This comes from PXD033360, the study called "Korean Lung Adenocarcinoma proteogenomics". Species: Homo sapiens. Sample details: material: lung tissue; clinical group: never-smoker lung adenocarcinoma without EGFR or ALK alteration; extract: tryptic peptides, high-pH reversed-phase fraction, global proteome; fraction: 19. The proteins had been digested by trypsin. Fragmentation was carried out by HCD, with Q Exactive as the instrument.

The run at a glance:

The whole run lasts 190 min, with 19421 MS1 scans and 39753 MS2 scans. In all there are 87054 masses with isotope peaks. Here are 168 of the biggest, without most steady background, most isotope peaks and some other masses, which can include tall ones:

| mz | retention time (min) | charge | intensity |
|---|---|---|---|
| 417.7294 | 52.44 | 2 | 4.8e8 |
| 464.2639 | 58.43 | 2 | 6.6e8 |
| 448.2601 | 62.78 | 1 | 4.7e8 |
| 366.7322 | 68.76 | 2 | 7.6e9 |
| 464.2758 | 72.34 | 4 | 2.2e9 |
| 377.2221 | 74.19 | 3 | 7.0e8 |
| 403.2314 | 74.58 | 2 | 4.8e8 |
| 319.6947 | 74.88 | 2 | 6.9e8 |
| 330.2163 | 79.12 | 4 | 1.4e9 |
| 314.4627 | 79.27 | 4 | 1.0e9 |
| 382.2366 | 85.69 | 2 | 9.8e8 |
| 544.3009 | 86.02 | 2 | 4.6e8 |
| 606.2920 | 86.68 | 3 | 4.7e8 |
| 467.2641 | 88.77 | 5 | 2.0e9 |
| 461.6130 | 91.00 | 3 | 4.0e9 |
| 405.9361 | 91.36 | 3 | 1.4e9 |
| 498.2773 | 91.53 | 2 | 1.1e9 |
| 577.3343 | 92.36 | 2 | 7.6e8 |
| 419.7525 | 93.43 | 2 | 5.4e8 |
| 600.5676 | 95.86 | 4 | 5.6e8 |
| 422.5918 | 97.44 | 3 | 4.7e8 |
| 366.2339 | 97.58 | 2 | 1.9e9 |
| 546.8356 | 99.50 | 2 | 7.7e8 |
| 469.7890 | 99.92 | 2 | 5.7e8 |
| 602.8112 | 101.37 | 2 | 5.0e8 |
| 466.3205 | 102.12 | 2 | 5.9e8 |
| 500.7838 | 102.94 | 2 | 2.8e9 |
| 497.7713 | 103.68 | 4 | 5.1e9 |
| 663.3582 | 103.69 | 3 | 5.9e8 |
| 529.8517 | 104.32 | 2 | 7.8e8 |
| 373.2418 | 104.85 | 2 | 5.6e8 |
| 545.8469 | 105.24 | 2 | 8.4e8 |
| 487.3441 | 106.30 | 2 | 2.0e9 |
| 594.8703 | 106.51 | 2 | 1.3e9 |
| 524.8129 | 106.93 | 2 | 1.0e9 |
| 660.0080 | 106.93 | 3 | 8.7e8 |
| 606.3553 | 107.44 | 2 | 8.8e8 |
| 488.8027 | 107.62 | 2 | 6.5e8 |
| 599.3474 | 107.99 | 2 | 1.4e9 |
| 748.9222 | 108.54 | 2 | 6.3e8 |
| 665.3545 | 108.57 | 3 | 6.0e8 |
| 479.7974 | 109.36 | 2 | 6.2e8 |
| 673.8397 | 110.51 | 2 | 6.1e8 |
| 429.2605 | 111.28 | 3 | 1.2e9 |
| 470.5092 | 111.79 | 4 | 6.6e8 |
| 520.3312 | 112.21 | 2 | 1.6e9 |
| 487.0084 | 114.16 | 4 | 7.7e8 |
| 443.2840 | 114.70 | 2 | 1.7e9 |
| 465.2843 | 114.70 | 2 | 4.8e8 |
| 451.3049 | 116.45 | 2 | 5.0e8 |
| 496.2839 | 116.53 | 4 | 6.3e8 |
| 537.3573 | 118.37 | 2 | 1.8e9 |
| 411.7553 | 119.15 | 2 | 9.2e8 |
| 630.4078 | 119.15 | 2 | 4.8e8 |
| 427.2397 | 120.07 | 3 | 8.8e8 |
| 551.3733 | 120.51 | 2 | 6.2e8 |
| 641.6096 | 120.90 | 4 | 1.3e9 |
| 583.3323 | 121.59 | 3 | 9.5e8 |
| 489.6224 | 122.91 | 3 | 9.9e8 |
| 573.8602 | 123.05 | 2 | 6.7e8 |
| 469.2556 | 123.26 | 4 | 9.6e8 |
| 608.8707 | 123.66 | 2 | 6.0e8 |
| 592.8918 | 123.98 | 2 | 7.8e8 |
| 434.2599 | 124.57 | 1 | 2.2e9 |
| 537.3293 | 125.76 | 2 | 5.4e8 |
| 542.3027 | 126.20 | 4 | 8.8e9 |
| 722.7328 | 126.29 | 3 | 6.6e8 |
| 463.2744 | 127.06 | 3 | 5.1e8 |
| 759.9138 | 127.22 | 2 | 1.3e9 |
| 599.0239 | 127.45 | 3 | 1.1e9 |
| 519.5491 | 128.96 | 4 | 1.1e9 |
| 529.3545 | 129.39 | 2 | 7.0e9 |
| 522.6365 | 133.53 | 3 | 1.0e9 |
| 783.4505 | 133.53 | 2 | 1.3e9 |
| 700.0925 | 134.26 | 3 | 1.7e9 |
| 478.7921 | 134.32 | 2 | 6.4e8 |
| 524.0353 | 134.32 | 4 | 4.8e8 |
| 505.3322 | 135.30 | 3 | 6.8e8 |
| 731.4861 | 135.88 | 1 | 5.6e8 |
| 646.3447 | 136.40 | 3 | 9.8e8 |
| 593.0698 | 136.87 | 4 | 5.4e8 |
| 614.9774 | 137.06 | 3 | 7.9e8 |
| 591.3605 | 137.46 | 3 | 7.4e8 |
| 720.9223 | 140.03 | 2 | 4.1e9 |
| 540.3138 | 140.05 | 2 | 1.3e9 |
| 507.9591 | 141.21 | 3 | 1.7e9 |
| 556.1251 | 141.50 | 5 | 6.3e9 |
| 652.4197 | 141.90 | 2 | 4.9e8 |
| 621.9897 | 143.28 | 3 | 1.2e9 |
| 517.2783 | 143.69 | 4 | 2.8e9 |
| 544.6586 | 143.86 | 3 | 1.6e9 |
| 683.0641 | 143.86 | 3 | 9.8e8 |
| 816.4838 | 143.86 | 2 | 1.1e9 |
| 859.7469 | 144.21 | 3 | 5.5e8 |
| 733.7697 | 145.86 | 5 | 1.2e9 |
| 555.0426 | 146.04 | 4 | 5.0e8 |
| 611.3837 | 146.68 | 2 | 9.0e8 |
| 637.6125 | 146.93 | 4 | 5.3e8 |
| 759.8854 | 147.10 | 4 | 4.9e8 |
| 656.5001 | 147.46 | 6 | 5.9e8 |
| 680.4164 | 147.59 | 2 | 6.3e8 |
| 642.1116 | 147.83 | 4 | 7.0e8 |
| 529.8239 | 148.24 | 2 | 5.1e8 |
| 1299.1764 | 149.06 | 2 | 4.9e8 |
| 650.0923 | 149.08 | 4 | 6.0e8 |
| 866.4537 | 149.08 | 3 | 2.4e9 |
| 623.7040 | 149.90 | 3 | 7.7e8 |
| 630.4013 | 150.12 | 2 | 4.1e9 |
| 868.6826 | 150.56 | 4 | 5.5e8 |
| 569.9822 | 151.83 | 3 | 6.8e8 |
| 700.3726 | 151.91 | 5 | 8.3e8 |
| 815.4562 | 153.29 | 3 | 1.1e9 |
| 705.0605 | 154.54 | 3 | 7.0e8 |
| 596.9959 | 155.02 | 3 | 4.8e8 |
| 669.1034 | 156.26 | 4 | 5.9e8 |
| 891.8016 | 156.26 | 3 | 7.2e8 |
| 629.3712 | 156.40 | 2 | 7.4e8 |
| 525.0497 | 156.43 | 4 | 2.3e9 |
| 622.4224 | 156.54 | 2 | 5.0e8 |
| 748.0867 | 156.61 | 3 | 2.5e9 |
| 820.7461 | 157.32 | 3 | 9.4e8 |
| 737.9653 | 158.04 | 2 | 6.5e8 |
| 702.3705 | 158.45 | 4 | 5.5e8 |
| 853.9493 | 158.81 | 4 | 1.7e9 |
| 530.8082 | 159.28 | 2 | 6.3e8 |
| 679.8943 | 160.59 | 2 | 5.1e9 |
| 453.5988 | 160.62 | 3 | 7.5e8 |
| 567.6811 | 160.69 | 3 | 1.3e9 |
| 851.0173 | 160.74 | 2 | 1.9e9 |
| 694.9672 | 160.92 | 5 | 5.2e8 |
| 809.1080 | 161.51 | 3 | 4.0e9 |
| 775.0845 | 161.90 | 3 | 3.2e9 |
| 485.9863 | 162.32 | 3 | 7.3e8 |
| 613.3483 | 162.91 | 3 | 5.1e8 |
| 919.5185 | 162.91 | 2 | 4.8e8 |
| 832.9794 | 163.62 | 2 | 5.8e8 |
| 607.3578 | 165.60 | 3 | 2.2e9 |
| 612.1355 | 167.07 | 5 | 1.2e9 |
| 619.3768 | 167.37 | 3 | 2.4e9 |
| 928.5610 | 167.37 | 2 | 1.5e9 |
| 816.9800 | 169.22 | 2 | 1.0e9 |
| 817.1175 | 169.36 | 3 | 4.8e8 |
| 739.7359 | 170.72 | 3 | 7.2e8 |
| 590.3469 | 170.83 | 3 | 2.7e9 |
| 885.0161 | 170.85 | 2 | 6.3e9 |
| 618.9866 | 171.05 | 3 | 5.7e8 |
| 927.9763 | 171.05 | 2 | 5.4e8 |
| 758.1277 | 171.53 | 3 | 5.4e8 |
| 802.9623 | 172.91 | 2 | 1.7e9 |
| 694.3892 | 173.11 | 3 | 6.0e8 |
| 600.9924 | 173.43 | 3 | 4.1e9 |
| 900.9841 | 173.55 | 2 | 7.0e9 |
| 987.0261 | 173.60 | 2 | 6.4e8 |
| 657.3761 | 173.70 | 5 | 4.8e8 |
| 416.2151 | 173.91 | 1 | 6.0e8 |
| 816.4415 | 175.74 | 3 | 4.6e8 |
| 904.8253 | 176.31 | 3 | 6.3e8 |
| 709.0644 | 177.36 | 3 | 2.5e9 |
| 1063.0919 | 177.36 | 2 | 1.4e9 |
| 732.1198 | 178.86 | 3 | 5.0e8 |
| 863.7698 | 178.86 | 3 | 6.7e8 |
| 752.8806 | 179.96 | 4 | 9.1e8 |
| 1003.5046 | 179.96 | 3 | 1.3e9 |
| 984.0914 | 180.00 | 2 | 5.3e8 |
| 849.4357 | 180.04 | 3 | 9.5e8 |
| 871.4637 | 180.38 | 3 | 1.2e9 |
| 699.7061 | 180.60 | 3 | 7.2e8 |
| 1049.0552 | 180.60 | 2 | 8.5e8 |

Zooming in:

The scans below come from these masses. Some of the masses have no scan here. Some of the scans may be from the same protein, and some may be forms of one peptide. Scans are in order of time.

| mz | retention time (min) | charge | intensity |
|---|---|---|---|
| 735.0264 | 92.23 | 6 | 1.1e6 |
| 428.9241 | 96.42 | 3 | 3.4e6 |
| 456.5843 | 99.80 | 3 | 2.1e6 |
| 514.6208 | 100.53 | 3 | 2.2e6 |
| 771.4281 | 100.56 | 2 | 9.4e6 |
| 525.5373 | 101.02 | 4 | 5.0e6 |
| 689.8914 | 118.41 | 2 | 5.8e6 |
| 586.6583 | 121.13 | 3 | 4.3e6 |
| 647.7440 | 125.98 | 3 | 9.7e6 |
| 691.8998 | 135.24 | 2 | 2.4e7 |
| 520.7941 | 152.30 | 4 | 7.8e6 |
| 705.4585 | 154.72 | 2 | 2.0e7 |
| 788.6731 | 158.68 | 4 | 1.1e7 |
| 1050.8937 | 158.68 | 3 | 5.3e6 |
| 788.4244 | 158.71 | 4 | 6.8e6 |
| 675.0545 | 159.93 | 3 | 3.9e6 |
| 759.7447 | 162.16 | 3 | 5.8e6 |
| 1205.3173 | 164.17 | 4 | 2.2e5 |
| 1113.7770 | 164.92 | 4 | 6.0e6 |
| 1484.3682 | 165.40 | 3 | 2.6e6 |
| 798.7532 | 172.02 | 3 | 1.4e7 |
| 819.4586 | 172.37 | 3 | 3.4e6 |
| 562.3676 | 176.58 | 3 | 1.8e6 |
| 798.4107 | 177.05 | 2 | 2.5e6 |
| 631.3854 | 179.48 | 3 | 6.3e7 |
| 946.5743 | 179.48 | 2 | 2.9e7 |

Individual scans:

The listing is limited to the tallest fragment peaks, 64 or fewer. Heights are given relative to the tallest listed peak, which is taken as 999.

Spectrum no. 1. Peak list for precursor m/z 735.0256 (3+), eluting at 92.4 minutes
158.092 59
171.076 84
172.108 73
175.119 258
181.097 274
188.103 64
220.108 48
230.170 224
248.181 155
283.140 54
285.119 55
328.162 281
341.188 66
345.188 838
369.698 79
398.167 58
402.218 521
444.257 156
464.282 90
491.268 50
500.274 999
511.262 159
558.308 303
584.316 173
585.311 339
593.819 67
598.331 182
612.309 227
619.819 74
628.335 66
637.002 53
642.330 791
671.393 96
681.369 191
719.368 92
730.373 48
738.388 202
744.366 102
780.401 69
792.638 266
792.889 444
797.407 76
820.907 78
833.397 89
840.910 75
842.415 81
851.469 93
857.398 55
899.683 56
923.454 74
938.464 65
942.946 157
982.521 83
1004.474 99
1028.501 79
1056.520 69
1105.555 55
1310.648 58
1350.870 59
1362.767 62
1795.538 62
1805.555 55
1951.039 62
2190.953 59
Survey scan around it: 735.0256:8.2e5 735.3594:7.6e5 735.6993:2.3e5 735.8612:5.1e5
Proposed sequence: unknown

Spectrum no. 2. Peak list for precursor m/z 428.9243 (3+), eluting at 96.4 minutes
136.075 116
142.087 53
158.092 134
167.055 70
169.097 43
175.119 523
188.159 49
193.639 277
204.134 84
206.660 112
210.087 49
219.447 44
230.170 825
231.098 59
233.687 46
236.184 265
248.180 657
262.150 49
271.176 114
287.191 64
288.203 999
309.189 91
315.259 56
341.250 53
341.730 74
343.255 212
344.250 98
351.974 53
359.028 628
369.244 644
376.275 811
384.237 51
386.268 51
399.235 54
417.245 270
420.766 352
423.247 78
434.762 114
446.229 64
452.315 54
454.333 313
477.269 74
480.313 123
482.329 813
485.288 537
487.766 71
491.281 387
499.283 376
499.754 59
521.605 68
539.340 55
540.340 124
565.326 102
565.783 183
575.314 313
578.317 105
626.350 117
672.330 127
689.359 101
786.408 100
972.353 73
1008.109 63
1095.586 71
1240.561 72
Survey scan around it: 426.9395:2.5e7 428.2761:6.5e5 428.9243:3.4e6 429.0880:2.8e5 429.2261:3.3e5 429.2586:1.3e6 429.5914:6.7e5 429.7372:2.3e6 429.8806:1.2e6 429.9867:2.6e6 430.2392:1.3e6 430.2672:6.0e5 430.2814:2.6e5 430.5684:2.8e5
Proposed sequence: [TMT6plex]-RLPNGTELR (prob. 99%)
Source protein: DNA-3-methyladenine glycosylase (MPG, P29372)
Peak labels: 158.092 [y1-NH3+], 175.119 [y1+], 193.639 [b1++], 230.170 [cleaved tag], 271.176 [y2-NH3+], 288.203 [y2+], 384.237 [b5++], 386.268 [b1+], 399.235 [y3-H2O+], 417.245 [y3+], 423.247 [parent-NH3+++], 434.762 [b6++], 482.329 [b2-NH3+], 499.283 [b7++], 575.314 [y5+], 672.330 [y6-NH3+], 689.359 [y6+], 786.408 [y7+]

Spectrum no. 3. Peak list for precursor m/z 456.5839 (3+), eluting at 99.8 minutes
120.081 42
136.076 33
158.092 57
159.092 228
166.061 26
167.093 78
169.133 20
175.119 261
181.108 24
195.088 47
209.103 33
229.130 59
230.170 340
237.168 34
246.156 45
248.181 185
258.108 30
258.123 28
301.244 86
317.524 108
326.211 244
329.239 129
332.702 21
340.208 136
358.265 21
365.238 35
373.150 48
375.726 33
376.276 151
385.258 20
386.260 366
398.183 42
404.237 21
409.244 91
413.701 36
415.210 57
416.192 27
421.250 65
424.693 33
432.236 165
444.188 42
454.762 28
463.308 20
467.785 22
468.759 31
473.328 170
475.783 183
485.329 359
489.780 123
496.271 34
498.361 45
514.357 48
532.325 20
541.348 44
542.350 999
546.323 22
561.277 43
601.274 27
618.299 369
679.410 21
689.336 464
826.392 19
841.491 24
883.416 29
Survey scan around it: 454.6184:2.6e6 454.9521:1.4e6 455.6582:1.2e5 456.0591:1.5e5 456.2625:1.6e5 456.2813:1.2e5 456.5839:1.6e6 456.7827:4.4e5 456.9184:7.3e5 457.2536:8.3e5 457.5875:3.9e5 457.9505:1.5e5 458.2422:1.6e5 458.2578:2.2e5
Proposed sequence: [TMT6plex]-VGVGHAGEWAR (prob. 99%)
Source protein: DNA-3-methyladenine glycosylase (MPG, P29372)
Peak labels: 158.092 [y1-NH3+], 159.092 [imm W], 167.093 [int GH-CO], 175.119 [y1+], 181.108 [int HA-CO], 195.088 [int GH], 209.103 [int HA], 229.130 [y2-NH3+], 230.170 [cleaved tag], 246.156 [y2+], 258.108 [int AGE], 258.123 [int WA], 301.244 [a1+], 329.239 [b1+], 340.208 [b5++], 358.265 [a2+], 373.150 [int GEW], 375.726 [b6++], 386.260 [b2+], 404.237 [b7++], 413.701 [y7++], 415.210 [y3-NH3+], 432.236 [y3+], 444.188 [int AGEW], 468.759 [b8++], 485.329 [b3+], 514.357 [a4+], 542.350 [b4+], 561.277 [y4+], 601.274 [y5-NH3+], 618.299 [y5+], 679.410 [b5+], 689.336 [y6+], 826.392 [y7+], 883.416 [y8+]

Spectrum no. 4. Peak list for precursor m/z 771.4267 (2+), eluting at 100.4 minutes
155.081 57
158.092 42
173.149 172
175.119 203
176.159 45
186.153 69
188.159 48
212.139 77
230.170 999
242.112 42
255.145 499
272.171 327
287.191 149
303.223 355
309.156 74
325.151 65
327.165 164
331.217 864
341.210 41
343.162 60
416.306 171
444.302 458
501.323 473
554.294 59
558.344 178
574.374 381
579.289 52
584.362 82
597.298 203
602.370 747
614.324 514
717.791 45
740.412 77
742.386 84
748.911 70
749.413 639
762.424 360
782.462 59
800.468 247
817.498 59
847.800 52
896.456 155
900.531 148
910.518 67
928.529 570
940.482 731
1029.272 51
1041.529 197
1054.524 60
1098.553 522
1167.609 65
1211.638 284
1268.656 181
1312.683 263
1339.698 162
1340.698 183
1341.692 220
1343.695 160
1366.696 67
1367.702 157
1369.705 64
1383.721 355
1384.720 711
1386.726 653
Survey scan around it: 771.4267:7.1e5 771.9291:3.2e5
Proposed sequence: [TMT6plex]-TLGTPTQPGSTPR (prob. 99%)
Source protein: Nucleoporin NUP35 (NUP35, Q8NFH5)
Peak labels: 155.081 [int PG], 158.092 [y1-NH3+], 175.119 [y1+], 230.170 [cleaved tag], 242.112 [int PGS], 255.145 [y2-NH3+], 272.171 [y2+], 303.223 [a1+], 309.156 [int PTQ-H2O], 327.165 [int PTQ], 331.217 [b1+], 343.162 [int PGST], 416.306 [a2+], 444.302 [b2+], 501.323 [b3+], 574.374 [a4+], 584.362 [b4-H2O+], 597.298 [y6-NH3+], 602.370 [b4+], 614.324 [y6+], 742.386 [y7+], 762.424 [parent-H2O++], 782.462 [b6-H2O+], 800.468 [b6+], 900.531 [a7+], 910.518 [b7-H2O+], 928.529 [b7+], 940.482 [y9+], 1041.529 [y10+], 1098.553 [y11+], 1211.638 [y12+]

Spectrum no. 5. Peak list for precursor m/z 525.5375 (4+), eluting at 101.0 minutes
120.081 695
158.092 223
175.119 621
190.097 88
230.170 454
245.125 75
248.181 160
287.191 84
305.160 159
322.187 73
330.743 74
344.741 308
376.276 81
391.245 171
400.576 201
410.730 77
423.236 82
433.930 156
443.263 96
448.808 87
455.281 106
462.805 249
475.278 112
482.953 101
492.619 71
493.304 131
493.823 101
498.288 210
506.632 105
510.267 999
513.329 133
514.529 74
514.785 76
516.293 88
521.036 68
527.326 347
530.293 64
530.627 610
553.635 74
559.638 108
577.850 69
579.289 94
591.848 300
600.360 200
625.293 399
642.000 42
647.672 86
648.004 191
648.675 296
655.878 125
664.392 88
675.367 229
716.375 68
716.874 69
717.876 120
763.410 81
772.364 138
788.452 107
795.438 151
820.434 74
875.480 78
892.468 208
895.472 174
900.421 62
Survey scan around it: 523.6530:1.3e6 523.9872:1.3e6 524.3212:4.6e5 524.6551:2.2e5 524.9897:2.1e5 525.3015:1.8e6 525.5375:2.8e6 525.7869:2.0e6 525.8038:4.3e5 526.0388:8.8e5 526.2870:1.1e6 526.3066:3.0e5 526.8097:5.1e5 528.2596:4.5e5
Proposed sequence: [TMT6plex]-TK[TMT6plex]PREEQFN[Deamidated]STFR (prob. 99%)
Source protein: Immunoglobulin heavy constant gamma 2 (IGHG2, P01859)
Peak labels: 120.081 [imm F], 158.092 [y1-NH3+], 175.119 [y1+], 230.170 [cleaved tag], 305.160 [y2-NH3+], 322.187 [y2+], 344.741 [b2++], 400.576 [b6+++], 423.236 [y3+], 443.263 [b7+++], 462.805 [b4-NH3++], 510.267 [y4+], 521.036 [parent-H2O++++], 527.326 [b5-NH3++], 530.627 [b9+++], 559.638 [b10+++], 591.848 [b6-NH3++], 600.360 [b6++], 625.293 [y5+], 655.878 [b7-NH3++], 664.392 [b7++], 772.364 [y6+], 795.438 [b9++], 900.421 [y7+]

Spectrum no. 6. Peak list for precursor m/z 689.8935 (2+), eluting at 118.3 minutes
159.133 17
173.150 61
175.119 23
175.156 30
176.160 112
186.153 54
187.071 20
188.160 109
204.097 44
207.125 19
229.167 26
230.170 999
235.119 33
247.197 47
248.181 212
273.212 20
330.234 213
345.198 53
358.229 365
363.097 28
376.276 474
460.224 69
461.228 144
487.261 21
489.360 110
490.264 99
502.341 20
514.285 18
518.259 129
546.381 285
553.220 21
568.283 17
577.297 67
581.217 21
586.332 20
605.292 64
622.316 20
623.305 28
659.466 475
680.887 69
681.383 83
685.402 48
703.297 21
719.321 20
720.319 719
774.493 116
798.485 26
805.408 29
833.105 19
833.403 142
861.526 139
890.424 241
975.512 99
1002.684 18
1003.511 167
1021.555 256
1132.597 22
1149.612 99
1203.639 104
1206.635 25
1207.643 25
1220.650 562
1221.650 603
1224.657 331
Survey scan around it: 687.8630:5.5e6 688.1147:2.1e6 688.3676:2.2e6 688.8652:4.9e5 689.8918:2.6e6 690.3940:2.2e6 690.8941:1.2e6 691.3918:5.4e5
Proposed sequence: [TMT6plex]-QC[Carbamidomethyl]SDLGLK[TMT6plex] (prob. 99%)
Source protein: Biglycan (BGN, P21810)
Peak labels: 230.170 [cleaved tag], 330.234 [y4++], 358.229 [b1+], 363.097 [int C[Carbamidomethyl]SD], 376.276 [y1+], 489.360 [y2+], 490.264 [a2+], 518.259 [b2+], 546.381 [y3+], 577.297 [a3+], 605.292 [b3+], 659.466 [y4+], 680.887 [parent-H2O++], 681.383 [parent-NH3++], 703.297 [b4-NH3+], 720.319 [b4+], 774.493 [y5+], 805.408 [a5+], 833.403 [b5+], 861.526 [y6+], 890.424 [b6+], 975.512 [a7+], 1003.511 [b7+], 1021.555 [y7+]

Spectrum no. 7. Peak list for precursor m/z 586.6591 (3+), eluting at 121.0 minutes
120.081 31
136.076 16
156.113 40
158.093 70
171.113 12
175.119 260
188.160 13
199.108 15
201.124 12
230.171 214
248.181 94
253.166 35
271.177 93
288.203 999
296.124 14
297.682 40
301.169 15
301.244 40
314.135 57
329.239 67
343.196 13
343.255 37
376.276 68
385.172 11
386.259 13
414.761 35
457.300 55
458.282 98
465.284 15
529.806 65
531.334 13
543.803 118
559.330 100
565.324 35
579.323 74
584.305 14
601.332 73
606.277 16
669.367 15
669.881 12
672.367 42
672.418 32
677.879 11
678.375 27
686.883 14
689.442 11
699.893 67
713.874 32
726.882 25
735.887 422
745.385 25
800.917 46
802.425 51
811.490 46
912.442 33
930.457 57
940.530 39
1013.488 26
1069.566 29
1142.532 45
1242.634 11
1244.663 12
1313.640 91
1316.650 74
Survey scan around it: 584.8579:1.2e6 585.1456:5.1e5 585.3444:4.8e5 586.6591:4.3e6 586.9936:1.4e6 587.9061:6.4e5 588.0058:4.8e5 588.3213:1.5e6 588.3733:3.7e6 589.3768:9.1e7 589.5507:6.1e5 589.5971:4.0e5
Proposed sequence: [TMT6plex]-VETLREEAPTDLR (prob. 99%)
Source protein: BSD domain-containing protein 1 (BSDC1, Q9NW68)
Peak labels: 158.093 [y1-NH3+], 171.113 [int PT-CO], 175.119 [y1+], 199.108 [int PT], 230.171 [cleaved tag], 271.177 [y2-NH3+], 288.203 [y2+], 296.124 [int PTD-H2O], 301.169 [y5++], 301.244 [a1+], 314.135 [int PTD], 329.239 [b1+], 385.172 [int APTD], 414.761 [b5++], 458.282 [b2+], 531.334 [a3+], 543.803 [b7++], 559.330 [b3+], 579.323 [b8++], 584.305 [y5-NH3+], 601.332 [y5+], 669.367 [b10-H2O++], 672.367 [y6+], 672.418 [b4+], 678.375 [b10++], 726.882 [b11-H2O++], 735.887 [b11++], 811.490 [b5-NH3+], 912.442 [y8-H2O+], 930.457 [y8+], 940.530 [b6-NH3+], 1069.566 [b7-NH3+]

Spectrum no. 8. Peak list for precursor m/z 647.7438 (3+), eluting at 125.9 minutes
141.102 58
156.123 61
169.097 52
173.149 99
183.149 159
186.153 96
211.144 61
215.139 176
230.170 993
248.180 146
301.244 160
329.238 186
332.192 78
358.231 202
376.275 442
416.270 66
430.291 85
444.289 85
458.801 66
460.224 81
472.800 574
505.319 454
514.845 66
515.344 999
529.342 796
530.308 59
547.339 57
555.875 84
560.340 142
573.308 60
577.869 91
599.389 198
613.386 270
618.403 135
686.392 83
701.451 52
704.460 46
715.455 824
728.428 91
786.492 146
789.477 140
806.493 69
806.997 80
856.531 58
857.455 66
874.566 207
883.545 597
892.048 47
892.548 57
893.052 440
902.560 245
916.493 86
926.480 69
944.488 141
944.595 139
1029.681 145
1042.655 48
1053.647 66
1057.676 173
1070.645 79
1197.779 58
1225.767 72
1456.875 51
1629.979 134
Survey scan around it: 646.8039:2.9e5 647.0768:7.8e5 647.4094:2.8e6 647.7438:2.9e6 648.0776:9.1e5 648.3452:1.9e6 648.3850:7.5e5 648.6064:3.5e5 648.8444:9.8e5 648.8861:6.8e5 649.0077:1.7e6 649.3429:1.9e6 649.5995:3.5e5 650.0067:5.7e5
Proposed sequence: [TMT6plex]-VSNK[TMT6plex]GLPAPIEK[TMT6plex] picked at isotope +1 (prob. 99%)
Source protein: Immunoglobulin heavy constant gamma 2 (IGHG2, P01859)
Peak labels: 141.102 [int PA-CO], 169.097 [int PA], 183.149 [int LP-CO], 211.144 [int LP], 230.170 [cleaved tag], 301.244 [a1+], 329.238 [b1+], 358.231 [y4++], 376.275 [y1+], 416.270 [b2+], 444.289 [b4++], 472.800 [b5++], 505.319 [y2+], 529.342 [b6++], 530.308 [b3+], 577.869 [b7++], 613.386 [b8++], 618.403 [y3+], 715.455 [y4+], 786.492 [y5+], 806.493 [y11++], 806.997 [y11++ isotope], 883.545 [y6+], 944.595 [b5+], 1029.681 [a6+], 1053.647 [y8+], 1057.676 [b6+], 1197.779 [a8+], 1225.767 [b8+]

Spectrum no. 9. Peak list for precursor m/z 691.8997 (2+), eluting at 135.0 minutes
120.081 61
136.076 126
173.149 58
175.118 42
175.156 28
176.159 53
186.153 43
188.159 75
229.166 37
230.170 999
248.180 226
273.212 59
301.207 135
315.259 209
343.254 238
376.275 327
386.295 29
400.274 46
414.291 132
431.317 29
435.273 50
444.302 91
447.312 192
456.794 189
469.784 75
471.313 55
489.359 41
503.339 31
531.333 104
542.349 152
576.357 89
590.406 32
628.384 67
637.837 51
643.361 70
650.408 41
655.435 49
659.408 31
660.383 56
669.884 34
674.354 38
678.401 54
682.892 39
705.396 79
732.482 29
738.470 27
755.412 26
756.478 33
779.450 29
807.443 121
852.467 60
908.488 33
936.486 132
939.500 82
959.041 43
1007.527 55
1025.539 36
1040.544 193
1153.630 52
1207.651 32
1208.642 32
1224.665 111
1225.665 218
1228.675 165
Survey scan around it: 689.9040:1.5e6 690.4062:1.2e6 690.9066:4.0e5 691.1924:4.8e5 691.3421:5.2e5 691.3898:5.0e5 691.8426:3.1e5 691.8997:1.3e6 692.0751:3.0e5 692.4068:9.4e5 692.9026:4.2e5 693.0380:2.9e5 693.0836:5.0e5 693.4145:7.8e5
Proposed sequence: [TMT6plex]-ITSFEEAK[TMT6plex] (prob. 99%)
Source protein: Protein phosphatase 3 catalytic subunit alpha (PPP3CA, Q08209)
Peak labels: 120.081 [imm F], 230.170 [cleaved tag], 315.259 [a1+], 343.254 [b1+], 376.275 [y1+], 444.302 [b2+], 447.312 [y2+], 503.339 [a3+], 531.333 [b3+], 576.357 [y3+], 650.408 [a4+], 678.401 [b4+], 682.892 [parent-H2O++], 705.396 [y4+], 779.450 [a5+], 807.443 [b5+], 852.467 [y5+], 908.488 [a6+], 936.486 [b6+], 939.500 [y6+], 1007.527 [b7+], 1040.544 [y7+]

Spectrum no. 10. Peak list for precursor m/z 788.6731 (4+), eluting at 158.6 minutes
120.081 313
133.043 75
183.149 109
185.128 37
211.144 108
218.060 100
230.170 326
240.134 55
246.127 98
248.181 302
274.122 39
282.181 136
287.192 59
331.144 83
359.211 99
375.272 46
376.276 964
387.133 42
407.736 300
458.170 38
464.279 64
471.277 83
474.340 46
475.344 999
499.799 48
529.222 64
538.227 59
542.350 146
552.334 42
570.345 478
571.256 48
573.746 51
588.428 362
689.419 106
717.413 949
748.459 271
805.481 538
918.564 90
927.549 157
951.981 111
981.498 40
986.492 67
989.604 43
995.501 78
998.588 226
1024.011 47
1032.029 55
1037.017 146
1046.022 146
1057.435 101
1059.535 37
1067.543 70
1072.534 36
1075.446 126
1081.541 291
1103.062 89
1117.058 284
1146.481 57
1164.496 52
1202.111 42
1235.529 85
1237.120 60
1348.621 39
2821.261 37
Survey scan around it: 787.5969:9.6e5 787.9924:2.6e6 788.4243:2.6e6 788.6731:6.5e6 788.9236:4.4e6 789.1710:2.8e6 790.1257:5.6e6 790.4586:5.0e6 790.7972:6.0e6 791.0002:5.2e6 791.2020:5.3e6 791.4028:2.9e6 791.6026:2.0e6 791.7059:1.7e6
Proposed sequence: [TMT6plex]-GPSVFPLAPC[Carbamidomethyl]SRSTSESTAALGC[Carbamidomethyl]LVK[TMT6plex] picked at isotope +1 (prob. 99%)
Source protein: Immunoglobulin heavy constant gamma 2 (IGHG2, P01859) (or a close relative)
Peak labels: 120.081 [imm F], 133.043 [imm C(cam)], 183.149 [int PL-CO], 185.128 [int LA], 211.144 [int PL], 218.060 [int GC[Carbamidomethyl]], 230.170 [cleaved tag], 246.127 [int C[Carbamidomethyl]L-CO], 274.122 [int C[Carbamidomethyl]L], 282.181 [int PLA], 287.192 [b1+], 331.144 [int LGC[Carbamidomethyl]], 376.276 [y1+], 471.277 [b3+], 475.344 [y2+], 542.350 [a4+], 552.334 [b4-H2O+], 570.345 [b4+], 588.428 [y3+], 689.419 [a5+], 717.413 [b5+], 748.459 [y4+], 805.481 [y5+], 918.564 [y6+], 927.549 [b7+], 951.981 [b16++], 986.492 [b17-H2O++], 989.604 [y7+], 995.501 [b17++], 998.588 [b8+], 1037.017 [b18-H2O++], 1046.022 [b18++], 1072.534 [b19-H2O++], 1081.541 [b19++], 1117.058 [b20++], 1202.111 [b22++]

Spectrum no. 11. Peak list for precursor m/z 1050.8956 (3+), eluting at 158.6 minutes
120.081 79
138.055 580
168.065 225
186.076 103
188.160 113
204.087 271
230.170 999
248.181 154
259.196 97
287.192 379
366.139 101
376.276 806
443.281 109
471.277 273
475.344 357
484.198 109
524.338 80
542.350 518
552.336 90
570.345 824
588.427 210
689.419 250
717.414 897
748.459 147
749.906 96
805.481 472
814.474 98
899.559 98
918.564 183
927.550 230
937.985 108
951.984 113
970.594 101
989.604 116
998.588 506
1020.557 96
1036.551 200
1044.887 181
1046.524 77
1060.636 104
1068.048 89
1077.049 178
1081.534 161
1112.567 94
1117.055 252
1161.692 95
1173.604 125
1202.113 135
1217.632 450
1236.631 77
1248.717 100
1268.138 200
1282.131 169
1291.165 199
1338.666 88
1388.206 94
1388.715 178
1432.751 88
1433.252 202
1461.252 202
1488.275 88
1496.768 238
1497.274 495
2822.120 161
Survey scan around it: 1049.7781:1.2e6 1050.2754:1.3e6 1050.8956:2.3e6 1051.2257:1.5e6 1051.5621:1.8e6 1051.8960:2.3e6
Proposed sequence: [TMT6plex]-GPSVFPLAPC[Carbamidomethyl]SRSTSESTAALGC[Carbamidomethyl]LVK[TMT6plex] (prob. 99%)
Source protein: Immunoglobulin heavy constant gamma 2 (IGHG2, P01859) (or a close relative)
Peak labels: 120.081 [imm F], 230.170 [cleaved tag], 259.196 [a1+], 287.192 [b1+], 376.276 [y1+], 443.281 [a3+], 471.277 [b3+], 475.344 [y2+], 542.350 [a4+], 552.336 [b4-H2O+], 570.345 [b4+], 588.427 [y3+], 689.419 [a5+], 717.414 [b5+], 748.459 [y4+], 749.906 [b12++], 805.481 [y5+], 814.474 [b6+], 899.559 [a7+], 918.564 [y6+], 927.550 [b7+], 951.984 [b16++], 970.594 [a8+], 989.604 [y7+], 998.588 [b8+], 1044.887 [parent-H2O+++], 1060.636 [y8+], 1068.048 [y18-H2O++], 1077.049 [y18++], 1081.534 [b19++], 1112.567 [y19++], 1117.055 [b20++], 1161.692 [y9+], 1173.604 [b21++], 1202.113 [b22++], 1217.632 [y21++], 1248.717 [y10+], 1282.131 [b23++], 1291.165 [y22++], 1338.666 [b24++], 1388.206 [b25++], 1388.715 [b25++ isotope], 1432.751 [y25++], 1433.252 [y25++ isotope]

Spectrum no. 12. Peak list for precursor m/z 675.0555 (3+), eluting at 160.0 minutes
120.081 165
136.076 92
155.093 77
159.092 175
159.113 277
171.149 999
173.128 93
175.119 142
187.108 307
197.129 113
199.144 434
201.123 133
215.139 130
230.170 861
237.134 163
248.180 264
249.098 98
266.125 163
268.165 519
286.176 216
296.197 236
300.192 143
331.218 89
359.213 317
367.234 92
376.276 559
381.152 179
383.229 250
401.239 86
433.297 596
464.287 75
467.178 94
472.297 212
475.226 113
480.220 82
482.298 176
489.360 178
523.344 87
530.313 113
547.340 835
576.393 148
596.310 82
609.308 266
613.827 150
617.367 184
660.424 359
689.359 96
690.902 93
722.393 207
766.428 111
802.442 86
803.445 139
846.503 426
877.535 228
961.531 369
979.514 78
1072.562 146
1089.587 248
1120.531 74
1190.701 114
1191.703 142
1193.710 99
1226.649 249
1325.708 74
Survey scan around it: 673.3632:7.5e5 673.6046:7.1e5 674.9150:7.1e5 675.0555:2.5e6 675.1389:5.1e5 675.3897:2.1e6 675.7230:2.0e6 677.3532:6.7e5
Proposed sequence: VVSVLTVVHQDWLNGK[TMT6plex] (prob. 99%)
Source protein: Immunoglobulin heavy constant gamma 2 (IGHG2, P01859)
Peak labels: 159.092 [imm W], 159.113 [int VS-CO], 171.149 [a2+], 173.128 [int TV-CO], 187.108 [int VS], 197.129 [int LT-H2O], 199.144 [b2+], 201.123 [int TV], 215.139 [int LT], 230.170 [cleaved tag], 237.134 [int VH], 266.125 [int HQ], 268.165 [b3-H2O+], 286.176 [b3+], 300.192 [int SVL], 367.234 [b4-H2O+], 376.276 [y1+], 381.152 [int HQD], 401.239 [int SVLT], 433.297 [y2+], 480.220 [int VHQD], 530.313 [y3-NH3+], 547.340 [y3+], 613.827 [y8++], 660.424 [y4+], 846.503 [y5+], 961.531 [y6+], 1072.562 [y7-NH3+], 1089.587 [y7+], 1226.649 [y8+], 1325.708 [y9+]

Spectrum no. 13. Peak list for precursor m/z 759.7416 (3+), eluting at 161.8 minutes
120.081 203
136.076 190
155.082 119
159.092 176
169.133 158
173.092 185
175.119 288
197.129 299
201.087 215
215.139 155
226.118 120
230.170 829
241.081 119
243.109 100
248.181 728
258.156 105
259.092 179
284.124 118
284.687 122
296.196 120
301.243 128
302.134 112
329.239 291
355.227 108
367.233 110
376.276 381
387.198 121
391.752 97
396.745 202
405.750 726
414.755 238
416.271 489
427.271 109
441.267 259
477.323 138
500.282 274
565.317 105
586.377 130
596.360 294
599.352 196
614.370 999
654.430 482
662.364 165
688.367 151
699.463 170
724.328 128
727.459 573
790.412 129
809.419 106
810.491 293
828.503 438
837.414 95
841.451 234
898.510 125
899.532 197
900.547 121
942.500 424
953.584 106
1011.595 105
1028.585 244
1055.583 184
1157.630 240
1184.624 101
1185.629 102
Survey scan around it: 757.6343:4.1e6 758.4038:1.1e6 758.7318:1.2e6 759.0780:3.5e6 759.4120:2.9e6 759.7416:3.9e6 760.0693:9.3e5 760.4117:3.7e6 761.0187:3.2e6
Proposed sequence: [TMT6plex]-VSPTLTAEELTNQVLEM[Oxidation]R picked at isotope +1 (prob. 98%)
Source protein: Arf-GAP with Rho-GAP domain, ANK repeat and PH domain-containing protein 3 (ARAP3, Q8WWN8)
Peak labels: 175.119 [y1+], 230.170 [cleaved tag], 258.156 [y2-CH4SO+], 284.124 [int TAE-H2O], 301.243 [a1+], 302.134 [int TAE], 329.239 [b1+], 387.198 [y6-H2O++], 416.271 [b2+], 500.282 [y4-CH4SO+], 586.377 [a4+], 596.360 [b4-H2O+], 599.352 [y5-CH4SO+], 614.370 [b4+], 699.463 [a5+], 727.459 [b5+], 810.491 [b6-H2O+], 828.503 [b6+], 841.451 [y7-CH4SO+], 899.532 [b7+], 942.500 [y8-CH4SO+], 1028.585 [b8+], 1055.583 [y9-CH4SO+], 1157.630 [b9+], 1184.624 [y10-CH4SO+], 1185.629 [y10-CH4SO+ isotope]

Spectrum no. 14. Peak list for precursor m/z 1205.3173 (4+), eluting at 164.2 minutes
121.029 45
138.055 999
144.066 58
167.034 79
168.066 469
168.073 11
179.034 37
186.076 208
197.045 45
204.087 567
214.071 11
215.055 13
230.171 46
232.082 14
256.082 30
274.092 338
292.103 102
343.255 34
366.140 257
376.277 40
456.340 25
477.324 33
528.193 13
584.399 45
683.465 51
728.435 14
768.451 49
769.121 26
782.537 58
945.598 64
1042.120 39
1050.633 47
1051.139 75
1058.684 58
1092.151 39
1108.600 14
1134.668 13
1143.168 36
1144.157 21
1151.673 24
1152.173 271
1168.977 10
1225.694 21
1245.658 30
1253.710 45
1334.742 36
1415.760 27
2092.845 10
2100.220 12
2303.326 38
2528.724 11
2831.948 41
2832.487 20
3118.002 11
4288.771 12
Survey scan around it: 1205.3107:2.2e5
Proposed sequence: [TMT6plex]-LLQVVYLHSNNITK[TMT6plex] carrying about 2718 Da of N-glycan of unsettled composition (prob. 90%)
Source protein: Biglycan (BGN, P21810)
Peak labels: 138.055 [ox HexNAc fragment], 144.066 [ox HexNAc fragment], 168.066 [ox HexNAc-2H2O], 186.076 [ox HexNAc-H2O], 204.087 [ox HexNAc], 230.171 [cleaved tag], 343.255 [b1+], 366.140 [ox HexHexNAc], 376.277 [y1+], 456.340 [b2+], 477.324 [y2+], 528.193 [ox Hex2HexNAc], 584.399 [b3+], 683.465 [b4+], 768.451 [Y1+++], 782.537 [b5+], 945.598 [b6+], 1050.633 [Y0++], 1051.139 [Y0++ isotope], 1058.684 [b7+], 1152.173 [Y1++], 1253.710 [Y2++], 1334.742 [Y3++], 1415.760 [Y4++], 2303.326 [Y1+]

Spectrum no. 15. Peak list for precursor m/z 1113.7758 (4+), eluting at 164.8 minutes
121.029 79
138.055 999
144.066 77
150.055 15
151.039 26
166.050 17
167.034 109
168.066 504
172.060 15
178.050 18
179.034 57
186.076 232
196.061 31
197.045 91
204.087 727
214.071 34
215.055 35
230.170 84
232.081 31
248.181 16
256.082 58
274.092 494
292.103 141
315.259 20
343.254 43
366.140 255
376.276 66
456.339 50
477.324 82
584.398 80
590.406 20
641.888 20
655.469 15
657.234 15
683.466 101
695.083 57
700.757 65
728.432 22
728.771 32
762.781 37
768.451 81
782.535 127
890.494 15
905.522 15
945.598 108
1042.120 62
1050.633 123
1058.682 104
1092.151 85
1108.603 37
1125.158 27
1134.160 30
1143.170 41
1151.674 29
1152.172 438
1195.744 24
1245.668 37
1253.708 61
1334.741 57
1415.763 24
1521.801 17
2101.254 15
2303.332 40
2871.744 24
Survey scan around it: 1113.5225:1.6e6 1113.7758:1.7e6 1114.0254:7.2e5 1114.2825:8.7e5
Proposed sequence: [TMT6plex]-LLQVVYLHSNNITK[TMT6plex] with an N-glycan of about 2352 Da, composition not settled (prob. 90%)
Source protein: Biglycan (BGN, P21810)
Peak labels: 138.055 [ox HexNAc fragment], 144.066 [ox HexNAc fragment], 168.066 [ox HexNAc-2H2O], 186.076 [ox HexNAc-H2O], 204.087 [ox HexNAc], 230.170 [cleaved tag], 274.092 [ox NeuAc-H2O], 292.103 [ox NeuAc], 315.259 [a1+], 343.254 [b1+], 366.140 [ox HexHexNAc], 376.276 [y1+], 456.339 [b2+], 477.324 [y2+], 584.398 [b3+], 590.406 [y3+], 641.888 [b9++], 655.469 [a4+], 657.234 [ox HexHexNAcNeuAc], 683.466 [b4+], 700.757 [Y0+++], 768.451 [Y1+++], 782.535 [b5+], 905.522 [y6+], 945.598 [b6+], 1050.633 [Y0++], 1058.682 [b7+], 1152.172 [Y1++], 1195.744 [b8+], 1253.708 [Y2++], 1334.741 [Y3++], 1415.763 [Y4++], 2303.332 [Y1+]

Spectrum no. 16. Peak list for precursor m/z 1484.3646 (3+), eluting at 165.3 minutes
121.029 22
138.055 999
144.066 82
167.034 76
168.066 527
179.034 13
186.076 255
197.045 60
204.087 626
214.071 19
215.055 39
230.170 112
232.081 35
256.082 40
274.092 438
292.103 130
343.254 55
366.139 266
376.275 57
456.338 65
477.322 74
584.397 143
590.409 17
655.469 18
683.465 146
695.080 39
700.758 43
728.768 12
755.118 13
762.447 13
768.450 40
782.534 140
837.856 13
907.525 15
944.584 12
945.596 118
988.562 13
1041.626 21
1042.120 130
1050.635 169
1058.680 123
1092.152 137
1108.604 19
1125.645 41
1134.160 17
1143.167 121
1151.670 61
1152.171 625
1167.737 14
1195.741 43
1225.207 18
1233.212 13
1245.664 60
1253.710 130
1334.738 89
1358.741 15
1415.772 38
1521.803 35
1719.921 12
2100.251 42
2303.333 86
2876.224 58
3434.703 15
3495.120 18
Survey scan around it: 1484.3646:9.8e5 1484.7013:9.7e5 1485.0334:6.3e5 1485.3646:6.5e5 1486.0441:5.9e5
Proposed sequence: [TMT6plex]-LLQVVYLHSNN[Glycan:HexNAc4Hex5Fuc1NeuAc2]ITK[TMT6plex] (prob. 90%)
Source protein: Biglycan (BGN, P21810)
Peak labels: 138.055 [ox HexNAc fragment], 144.066 [ox HexNAc fragment], 168.066 [ox HexNAc-2H2O], 186.076 [ox HexNAc-H2O], 204.087 [ox HexNAc], 230.170 [cleaved tag], 274.092 [ox NeuAc-H2O], 292.103 [ox NeuAc], 343.254 [b1+], 366.139 [ox HexHexNAc], 376.275 [y1+], 456.338 [b2+], 477.322 [y2+], 584.397 [b3+], 590.409 [y3+], 655.469 [a4+], 683.465 [b4+], 700.758 [Y0+++], 768.450 [Y1+++], 782.534 [b5+], 945.596 [b6+], 1050.635 [Y0++], 1058.680 [b7+], 1152.171 [Y1++], 1167.737 [a8+], 1195.741 [b8+], 1225.207 [Y1+Fuc++], 1253.710 [Y2++], 1334.738 [Y3++], 1415.772 [Y4++], 2100.251 [Y0+], 2303.333 [Y1+]

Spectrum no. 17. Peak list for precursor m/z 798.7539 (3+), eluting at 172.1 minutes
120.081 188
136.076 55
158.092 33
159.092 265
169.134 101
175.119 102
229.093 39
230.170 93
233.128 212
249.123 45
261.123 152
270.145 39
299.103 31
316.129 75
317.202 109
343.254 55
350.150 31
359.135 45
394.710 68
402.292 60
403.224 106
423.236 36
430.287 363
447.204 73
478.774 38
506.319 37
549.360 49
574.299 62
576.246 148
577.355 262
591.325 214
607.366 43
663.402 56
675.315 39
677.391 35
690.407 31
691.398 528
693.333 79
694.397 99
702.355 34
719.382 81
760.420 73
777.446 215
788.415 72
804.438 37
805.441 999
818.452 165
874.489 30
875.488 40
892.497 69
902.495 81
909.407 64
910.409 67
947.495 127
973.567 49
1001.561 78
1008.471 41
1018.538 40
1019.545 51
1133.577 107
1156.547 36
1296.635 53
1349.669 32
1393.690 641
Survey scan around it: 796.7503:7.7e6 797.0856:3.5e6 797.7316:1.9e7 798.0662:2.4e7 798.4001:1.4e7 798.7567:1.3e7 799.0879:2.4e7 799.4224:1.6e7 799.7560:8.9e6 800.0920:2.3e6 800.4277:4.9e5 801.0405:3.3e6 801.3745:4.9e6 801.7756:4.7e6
Proposed sequence: [TMT6plex]-SLFNNPVPYWEVQPATFR (prob. 99%)
Source protein: Biglycan (BGN, P21810)
Peak labels: 120.081 [imm F], 136.076 [imm Y], 158.092 [y1-NH3+], 159.092 [imm W], 175.119 [y1+], 229.093 [int NN], 230.170 [cleaved tag], 233.128 [int PY-CO], 249.123 [int TF], 261.123 [int PY], 270.145 [int PAT], 316.129 [int WE], 317.202 [b1+], 350.150 [int YW], 402.292 [a2+], 423.236 [y3+], 430.287 [b2+], 447.204 [int PYW], 549.360 [a3+], 574.299 [y5-NH3+], 576.246 [int PYWE], 577.355 [b3+], 591.325 [y5+], 663.402 [a4+], 675.315 [int PYWEV], 691.398 [b4+], 702.355 [y6-NH3+], 719.382 [y6+], 777.446 [a5+], 788.415 [b5-NH3+], 805.441 [b5+], 818.452 [y7+], 902.495 [b6+], 947.495 [y8+], 973.567 [a7+], 1001.561 [b7+], 1133.577 [y9+], 1296.635 [y10+], 1393.690 [y11+]

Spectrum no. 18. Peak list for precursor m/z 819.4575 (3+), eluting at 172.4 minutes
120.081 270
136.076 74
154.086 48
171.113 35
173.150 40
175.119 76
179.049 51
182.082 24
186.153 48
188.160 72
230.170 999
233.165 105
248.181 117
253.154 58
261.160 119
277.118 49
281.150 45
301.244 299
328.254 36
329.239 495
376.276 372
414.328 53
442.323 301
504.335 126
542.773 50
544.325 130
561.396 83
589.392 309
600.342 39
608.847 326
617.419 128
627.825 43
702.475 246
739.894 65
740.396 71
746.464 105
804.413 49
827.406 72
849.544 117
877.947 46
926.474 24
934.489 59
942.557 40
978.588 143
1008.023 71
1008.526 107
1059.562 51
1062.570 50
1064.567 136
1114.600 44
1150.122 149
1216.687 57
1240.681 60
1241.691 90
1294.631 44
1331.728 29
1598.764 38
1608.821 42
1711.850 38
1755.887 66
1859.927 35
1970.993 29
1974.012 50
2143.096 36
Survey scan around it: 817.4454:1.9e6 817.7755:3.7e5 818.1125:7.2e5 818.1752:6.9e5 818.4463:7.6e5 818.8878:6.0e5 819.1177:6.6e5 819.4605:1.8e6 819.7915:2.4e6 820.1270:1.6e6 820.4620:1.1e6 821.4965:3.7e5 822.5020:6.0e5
Proposed sequence: [TMT6plex]-VLFLFEFDEQGRELQK[TMT6plex] (prob. 99%)
Source protein: Elongator complex protein 1 (ELP1, O95163)
Peak labels: 120.081 [imm F], 230.170 [cleaved tag], 233.165 [int LF-CO], 261.160 [int LF], 277.118 [int FE], 301.244 [a1+], 329.239 [b1+], 376.276 [y1+], 414.328 [a2+], 442.323 [b2+], 504.335 [y2+], 544.325 [y7++], 561.396 [a3+], 589.392 [b3+], 608.847 [y8++], 617.419 [y3+], 702.475 [b4+], 739.894 [y10++], 740.396 [y10++ isotope], 746.464 [y4+], 804.413 [y11++], 849.544 [b5+], 877.947 [y12++], 934.489 [y13++], 942.557 [y6-NH3+], 978.588 [b6+], 1008.023 [y14++], 1008.526 [y14++ isotope], 1064.567 [y15++], 1216.687 [y8+], 1240.681 [b8+], 1241.691 [b8+ isotope]

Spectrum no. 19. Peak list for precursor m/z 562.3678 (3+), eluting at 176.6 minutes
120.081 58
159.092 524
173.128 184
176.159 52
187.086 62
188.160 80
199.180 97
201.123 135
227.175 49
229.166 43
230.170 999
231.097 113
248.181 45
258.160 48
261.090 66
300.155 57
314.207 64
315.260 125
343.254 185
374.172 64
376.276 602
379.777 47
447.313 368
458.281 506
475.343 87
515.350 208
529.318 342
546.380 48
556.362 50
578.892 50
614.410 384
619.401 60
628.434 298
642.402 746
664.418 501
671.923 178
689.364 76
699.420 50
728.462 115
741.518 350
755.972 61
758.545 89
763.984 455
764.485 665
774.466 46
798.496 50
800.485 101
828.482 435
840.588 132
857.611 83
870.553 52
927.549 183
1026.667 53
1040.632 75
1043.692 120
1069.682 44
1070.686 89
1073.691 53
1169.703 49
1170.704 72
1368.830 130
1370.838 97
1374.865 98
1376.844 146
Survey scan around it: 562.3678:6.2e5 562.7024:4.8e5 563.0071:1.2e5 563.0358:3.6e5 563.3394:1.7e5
Proposed sequence: [TMT6plex]-LDALWVLLRK[TMT6plex] (prob. 99%)
Source protein: Anthrax toxin receptor 1 (ANTXR1, Q9H6X2)
Peak labels: 159.092 [imm W], 199.180 [int LL-CO], 227.175 [int LL], 230.170 [cleaved tag], 300.155 [int DAL], 315.260 [a1+], 343.254 [b1+], 376.276 [y1+], 379.777 [y4++], 458.281 [b2+], 515.350 [y2-NH3+], 529.318 [b3+], 556.362 [parent-H2O+++], 578.892 [y7++], 614.410 [y8++], 628.434 [y3-NH3+], 642.402 [b4+], 671.923 [y9++], 741.518 [y4-NH3+], 758.545 [y4+], 800.485 [a5+], 828.482 [b5+], 840.588 [y5-NH3+], 857.611 [y5+], 927.549 [b6+], 1026.667 [y6-NH3+], 1040.632 [b7+], 1043.692 [y6+]

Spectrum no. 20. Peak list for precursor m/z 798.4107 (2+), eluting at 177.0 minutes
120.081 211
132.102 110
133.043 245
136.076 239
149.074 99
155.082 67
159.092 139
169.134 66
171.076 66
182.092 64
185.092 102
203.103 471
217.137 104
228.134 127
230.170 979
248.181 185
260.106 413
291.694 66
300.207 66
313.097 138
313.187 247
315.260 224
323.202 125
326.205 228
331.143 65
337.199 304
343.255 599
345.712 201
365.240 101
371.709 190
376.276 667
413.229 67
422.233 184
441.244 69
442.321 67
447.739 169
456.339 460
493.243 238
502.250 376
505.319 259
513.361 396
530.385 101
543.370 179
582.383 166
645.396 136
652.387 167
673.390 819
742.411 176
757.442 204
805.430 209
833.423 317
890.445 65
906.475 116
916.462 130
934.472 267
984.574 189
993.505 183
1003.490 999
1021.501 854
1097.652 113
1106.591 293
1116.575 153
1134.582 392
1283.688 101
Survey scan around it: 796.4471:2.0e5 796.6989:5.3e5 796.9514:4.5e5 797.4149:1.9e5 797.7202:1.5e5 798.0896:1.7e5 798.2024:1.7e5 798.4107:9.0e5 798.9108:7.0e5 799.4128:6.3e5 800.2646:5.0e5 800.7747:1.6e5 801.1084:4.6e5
Proposed sequence: [TMT6plex]-ILGC[Carbamidomethyl]C[Carbamidomethyl]TSLMQAI (prob. 99%)
Source protein: Huntingtin-interacting protein 1 (HIP1, O00291)
Peak labels: 132.102 [y1+], 133.043 [imm C(cam)], 230.170 [cleaved tag], 313.187 [y3-H2O+], 315.260 [a1+], 331.143 [int LGC[Carbamidomethyl]], 343.255 [b1+], 456.339 [b2+], 513.361 [b3+], 645.396 [a4+], 673.390 [b4+], 805.430 [a5+], 833.423 [b5+], 906.475 [a6+], 916.462 [b6-H2O+], 934.472 [b6+], 993.505 [a7+], 1003.490 [b7-H2O+], 1021.501 [b7+], 1106.591 [a8+], 1116.575 [b8-H2O+], 1134.582 [b8+]

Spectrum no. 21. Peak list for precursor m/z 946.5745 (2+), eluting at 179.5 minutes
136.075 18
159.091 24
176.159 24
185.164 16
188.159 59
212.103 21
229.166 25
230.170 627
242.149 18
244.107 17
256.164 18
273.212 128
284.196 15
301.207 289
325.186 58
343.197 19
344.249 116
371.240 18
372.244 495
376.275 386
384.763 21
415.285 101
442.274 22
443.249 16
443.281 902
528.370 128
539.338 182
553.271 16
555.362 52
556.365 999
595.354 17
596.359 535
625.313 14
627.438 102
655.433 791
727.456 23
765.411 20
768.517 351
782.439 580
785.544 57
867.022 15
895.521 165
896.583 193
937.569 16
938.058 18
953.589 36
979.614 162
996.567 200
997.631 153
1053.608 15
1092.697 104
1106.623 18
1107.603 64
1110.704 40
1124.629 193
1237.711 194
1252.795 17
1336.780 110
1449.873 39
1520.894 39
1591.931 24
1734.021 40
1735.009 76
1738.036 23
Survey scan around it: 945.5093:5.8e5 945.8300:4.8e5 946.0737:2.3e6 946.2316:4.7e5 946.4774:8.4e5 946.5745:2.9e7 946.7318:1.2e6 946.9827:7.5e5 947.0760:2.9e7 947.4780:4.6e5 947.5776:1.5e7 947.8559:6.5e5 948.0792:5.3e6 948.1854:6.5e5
Proposed sequence: [TMT6plex]-AAALVLQTIWGYK[TMT6plex] (prob. 99%)
Source protein: Catenin delta-1 (CTNND1, O60716)
Peak labels: 136.075 [imm Y], 159.091 [imm W], 230.170 [cleaved tag], 242.149 [int LQ], 244.107 [int WG], 256.164 [int AAL], 273.212 [a1+], 284.196 [int ALV], 301.207 [b1+], 325.186 [int LQT-H2O], 343.197 [int LQT], 344.249 [a2+], 372.244 [b2+], 376.275 [y1+], 415.285 [a3+], 443.281 [b3+], 528.370 [a4+], 539.338 [y2+], 556.365 [b4+], 596.359 [y3+], 627.438 [a5+], 655.433 [b5+], 765.411 [y4-NH3+], 768.517 [b6+], 782.439 [y4+], 895.521 [y5+], 896.583 [b7+], 937.569 [parent-H2O++], 938.058 [parent-NH3++], 979.614 [b8-H2O+], 996.567 [y6+], 997.631 [b8+], 1092.697 [b9-H2O+], 1106.623 [y7-H2O+], 1107.603 [y7-NH3+], 1110.704 [b9+], 1124.629 [y7+], 1237.711 [y8+], 1336.780 [y9+], 1449.873 [y10+], 1520.894 [y11+], 1591.931 [y12+]

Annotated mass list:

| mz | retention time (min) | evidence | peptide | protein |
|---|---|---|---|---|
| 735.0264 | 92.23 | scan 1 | unknown | - |
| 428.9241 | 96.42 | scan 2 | [TMT6plex]-RLPNGTELR | MPG |
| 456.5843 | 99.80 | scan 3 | [TMT6plex]-VGVGHAGEWAR | MPG |
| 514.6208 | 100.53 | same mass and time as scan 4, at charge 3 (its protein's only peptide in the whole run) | [TMT6plex]-TLGTPTQPGSTPR | NUP35 (rests on one peptide) |
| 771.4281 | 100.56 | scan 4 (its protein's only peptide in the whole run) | [TMT6plex]-TLGTPTQPGSTPR | NUP35 (rests on one peptide) |
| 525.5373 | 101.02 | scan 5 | [TMT6plex]-TK[TMT6plex]PREEQFN[Deamidated]STFR | IGHG2 |
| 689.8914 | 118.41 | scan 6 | [TMT6plex]-QC[Carbamidomethyl]SDLGLK[TMT6plex] | BGN |
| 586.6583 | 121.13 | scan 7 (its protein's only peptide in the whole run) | [TMT6plex]-VETLREEAPTDLR | BSDC1 (rests on one peptide) |
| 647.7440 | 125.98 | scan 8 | [TMT6plex]-VSNK[TMT6plex]GLPAPIEK[TMT6plex] picked at isotope +1 | IGHG2 |
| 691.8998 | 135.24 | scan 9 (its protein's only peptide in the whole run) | [TMT6plex]-ITSFEEAK[TMT6plex] | PPP3CA (rests on one peptide) |
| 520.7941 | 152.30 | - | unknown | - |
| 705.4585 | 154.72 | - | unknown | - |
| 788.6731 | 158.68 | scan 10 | [TMT6plex]-GPSVFPLAPC[Carbamidomethyl]SRSTSESTAALGC[Carbamidomethyl]LVK[TMT6plex] picked at isotope +1 | IGHG2 (or a close relative) |
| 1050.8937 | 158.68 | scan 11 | [TMT6plex]-GPSVFPLAPC[Carbamidomethyl]SRSTSESTAALGC[Carbamidomethyl]LVK[TMT6plex] | IGHG2 (or a close relative) |
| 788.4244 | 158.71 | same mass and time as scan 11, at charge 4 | [TMT6plex]-GPSVFPLAPC[Carbamidomethyl]SRSTSESTAALGC[Carbamidomethyl]LVK[TMT6plex] | IGHG2 (or a close relative) |
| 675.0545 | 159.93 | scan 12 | VVSVLTVVHQDWLNGK[TMT6plex] | IGHG2 |
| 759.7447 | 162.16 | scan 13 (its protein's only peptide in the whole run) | [TMT6plex]-VSPTLTAEELTNQVLEM[Oxidation]R picked at isotope +1 | ARAP3 (rests on one peptide) |
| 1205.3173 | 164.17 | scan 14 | [TMT6plex]-LLQVVYLHSNNITK[TMT6plex], glycosylated (about 2718 Da of glycan, composition uncertain) | BGN |
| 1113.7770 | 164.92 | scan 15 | [TMT6plex]-LLQVVYLHSNNITK[TMT6plex] plus an N-glycan near 2352 Da; its composition is open | BGN |
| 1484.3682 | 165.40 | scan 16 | [TMT6plex]-LLQVVYLHSNN[Glycan:HexNAc4Hex5Fuc1NeuAc2]ITK[TMT6plex] | BGN |
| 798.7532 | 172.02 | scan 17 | [TMT6plex]-SLFNNPVPYWEVQPATFR | BGN |
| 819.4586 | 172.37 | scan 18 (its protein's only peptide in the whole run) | [TMT6plex]-VLFLFEFDEQGRELQK[TMT6plex] | ELP1 (rests on one peptide) |
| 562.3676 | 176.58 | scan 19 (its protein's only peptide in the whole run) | [TMT6plex]-LDALWVLLRK[TMT6plex] | ANTXR1 (rests on one peptide) |
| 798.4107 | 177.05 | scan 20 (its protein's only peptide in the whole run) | [TMT6plex]-ILGC[Carbamidomethyl]C[Carbamidomethyl]TSLMQAI | HIP1 (rests on one peptide) |
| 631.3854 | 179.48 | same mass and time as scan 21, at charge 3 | [TMT6plex]-AAALVLQTIWGYK[TMT6plex] | CTNND1 |
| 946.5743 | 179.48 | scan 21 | [TMT6plex]-AAALVLQTIWGYK[TMT6plex] | CTNND1 |

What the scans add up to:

- Scans 2 and 3: 2 peptides of DNA-3-methyladenine glycosylase (MPG, P29372). These scans cover residues 110-118 and 262-272 of its 298 residues.
- Scans 5, 8, 10, 11 and 12: 4 peptides of Immunoglobulin heavy constant gamma 2 (IGHG2, P01859). These scans cover residues 5-30, 168-196 and 202-213 of its 395 residues. 1 of the peptides could also come from a close relative.
- Scans 6, 14, 15, 16 and 17: 3 peptides of Biglycan (BGN, P21810). These scans cover residues 75-82, 301-314 and 336-353 of its 368 residues.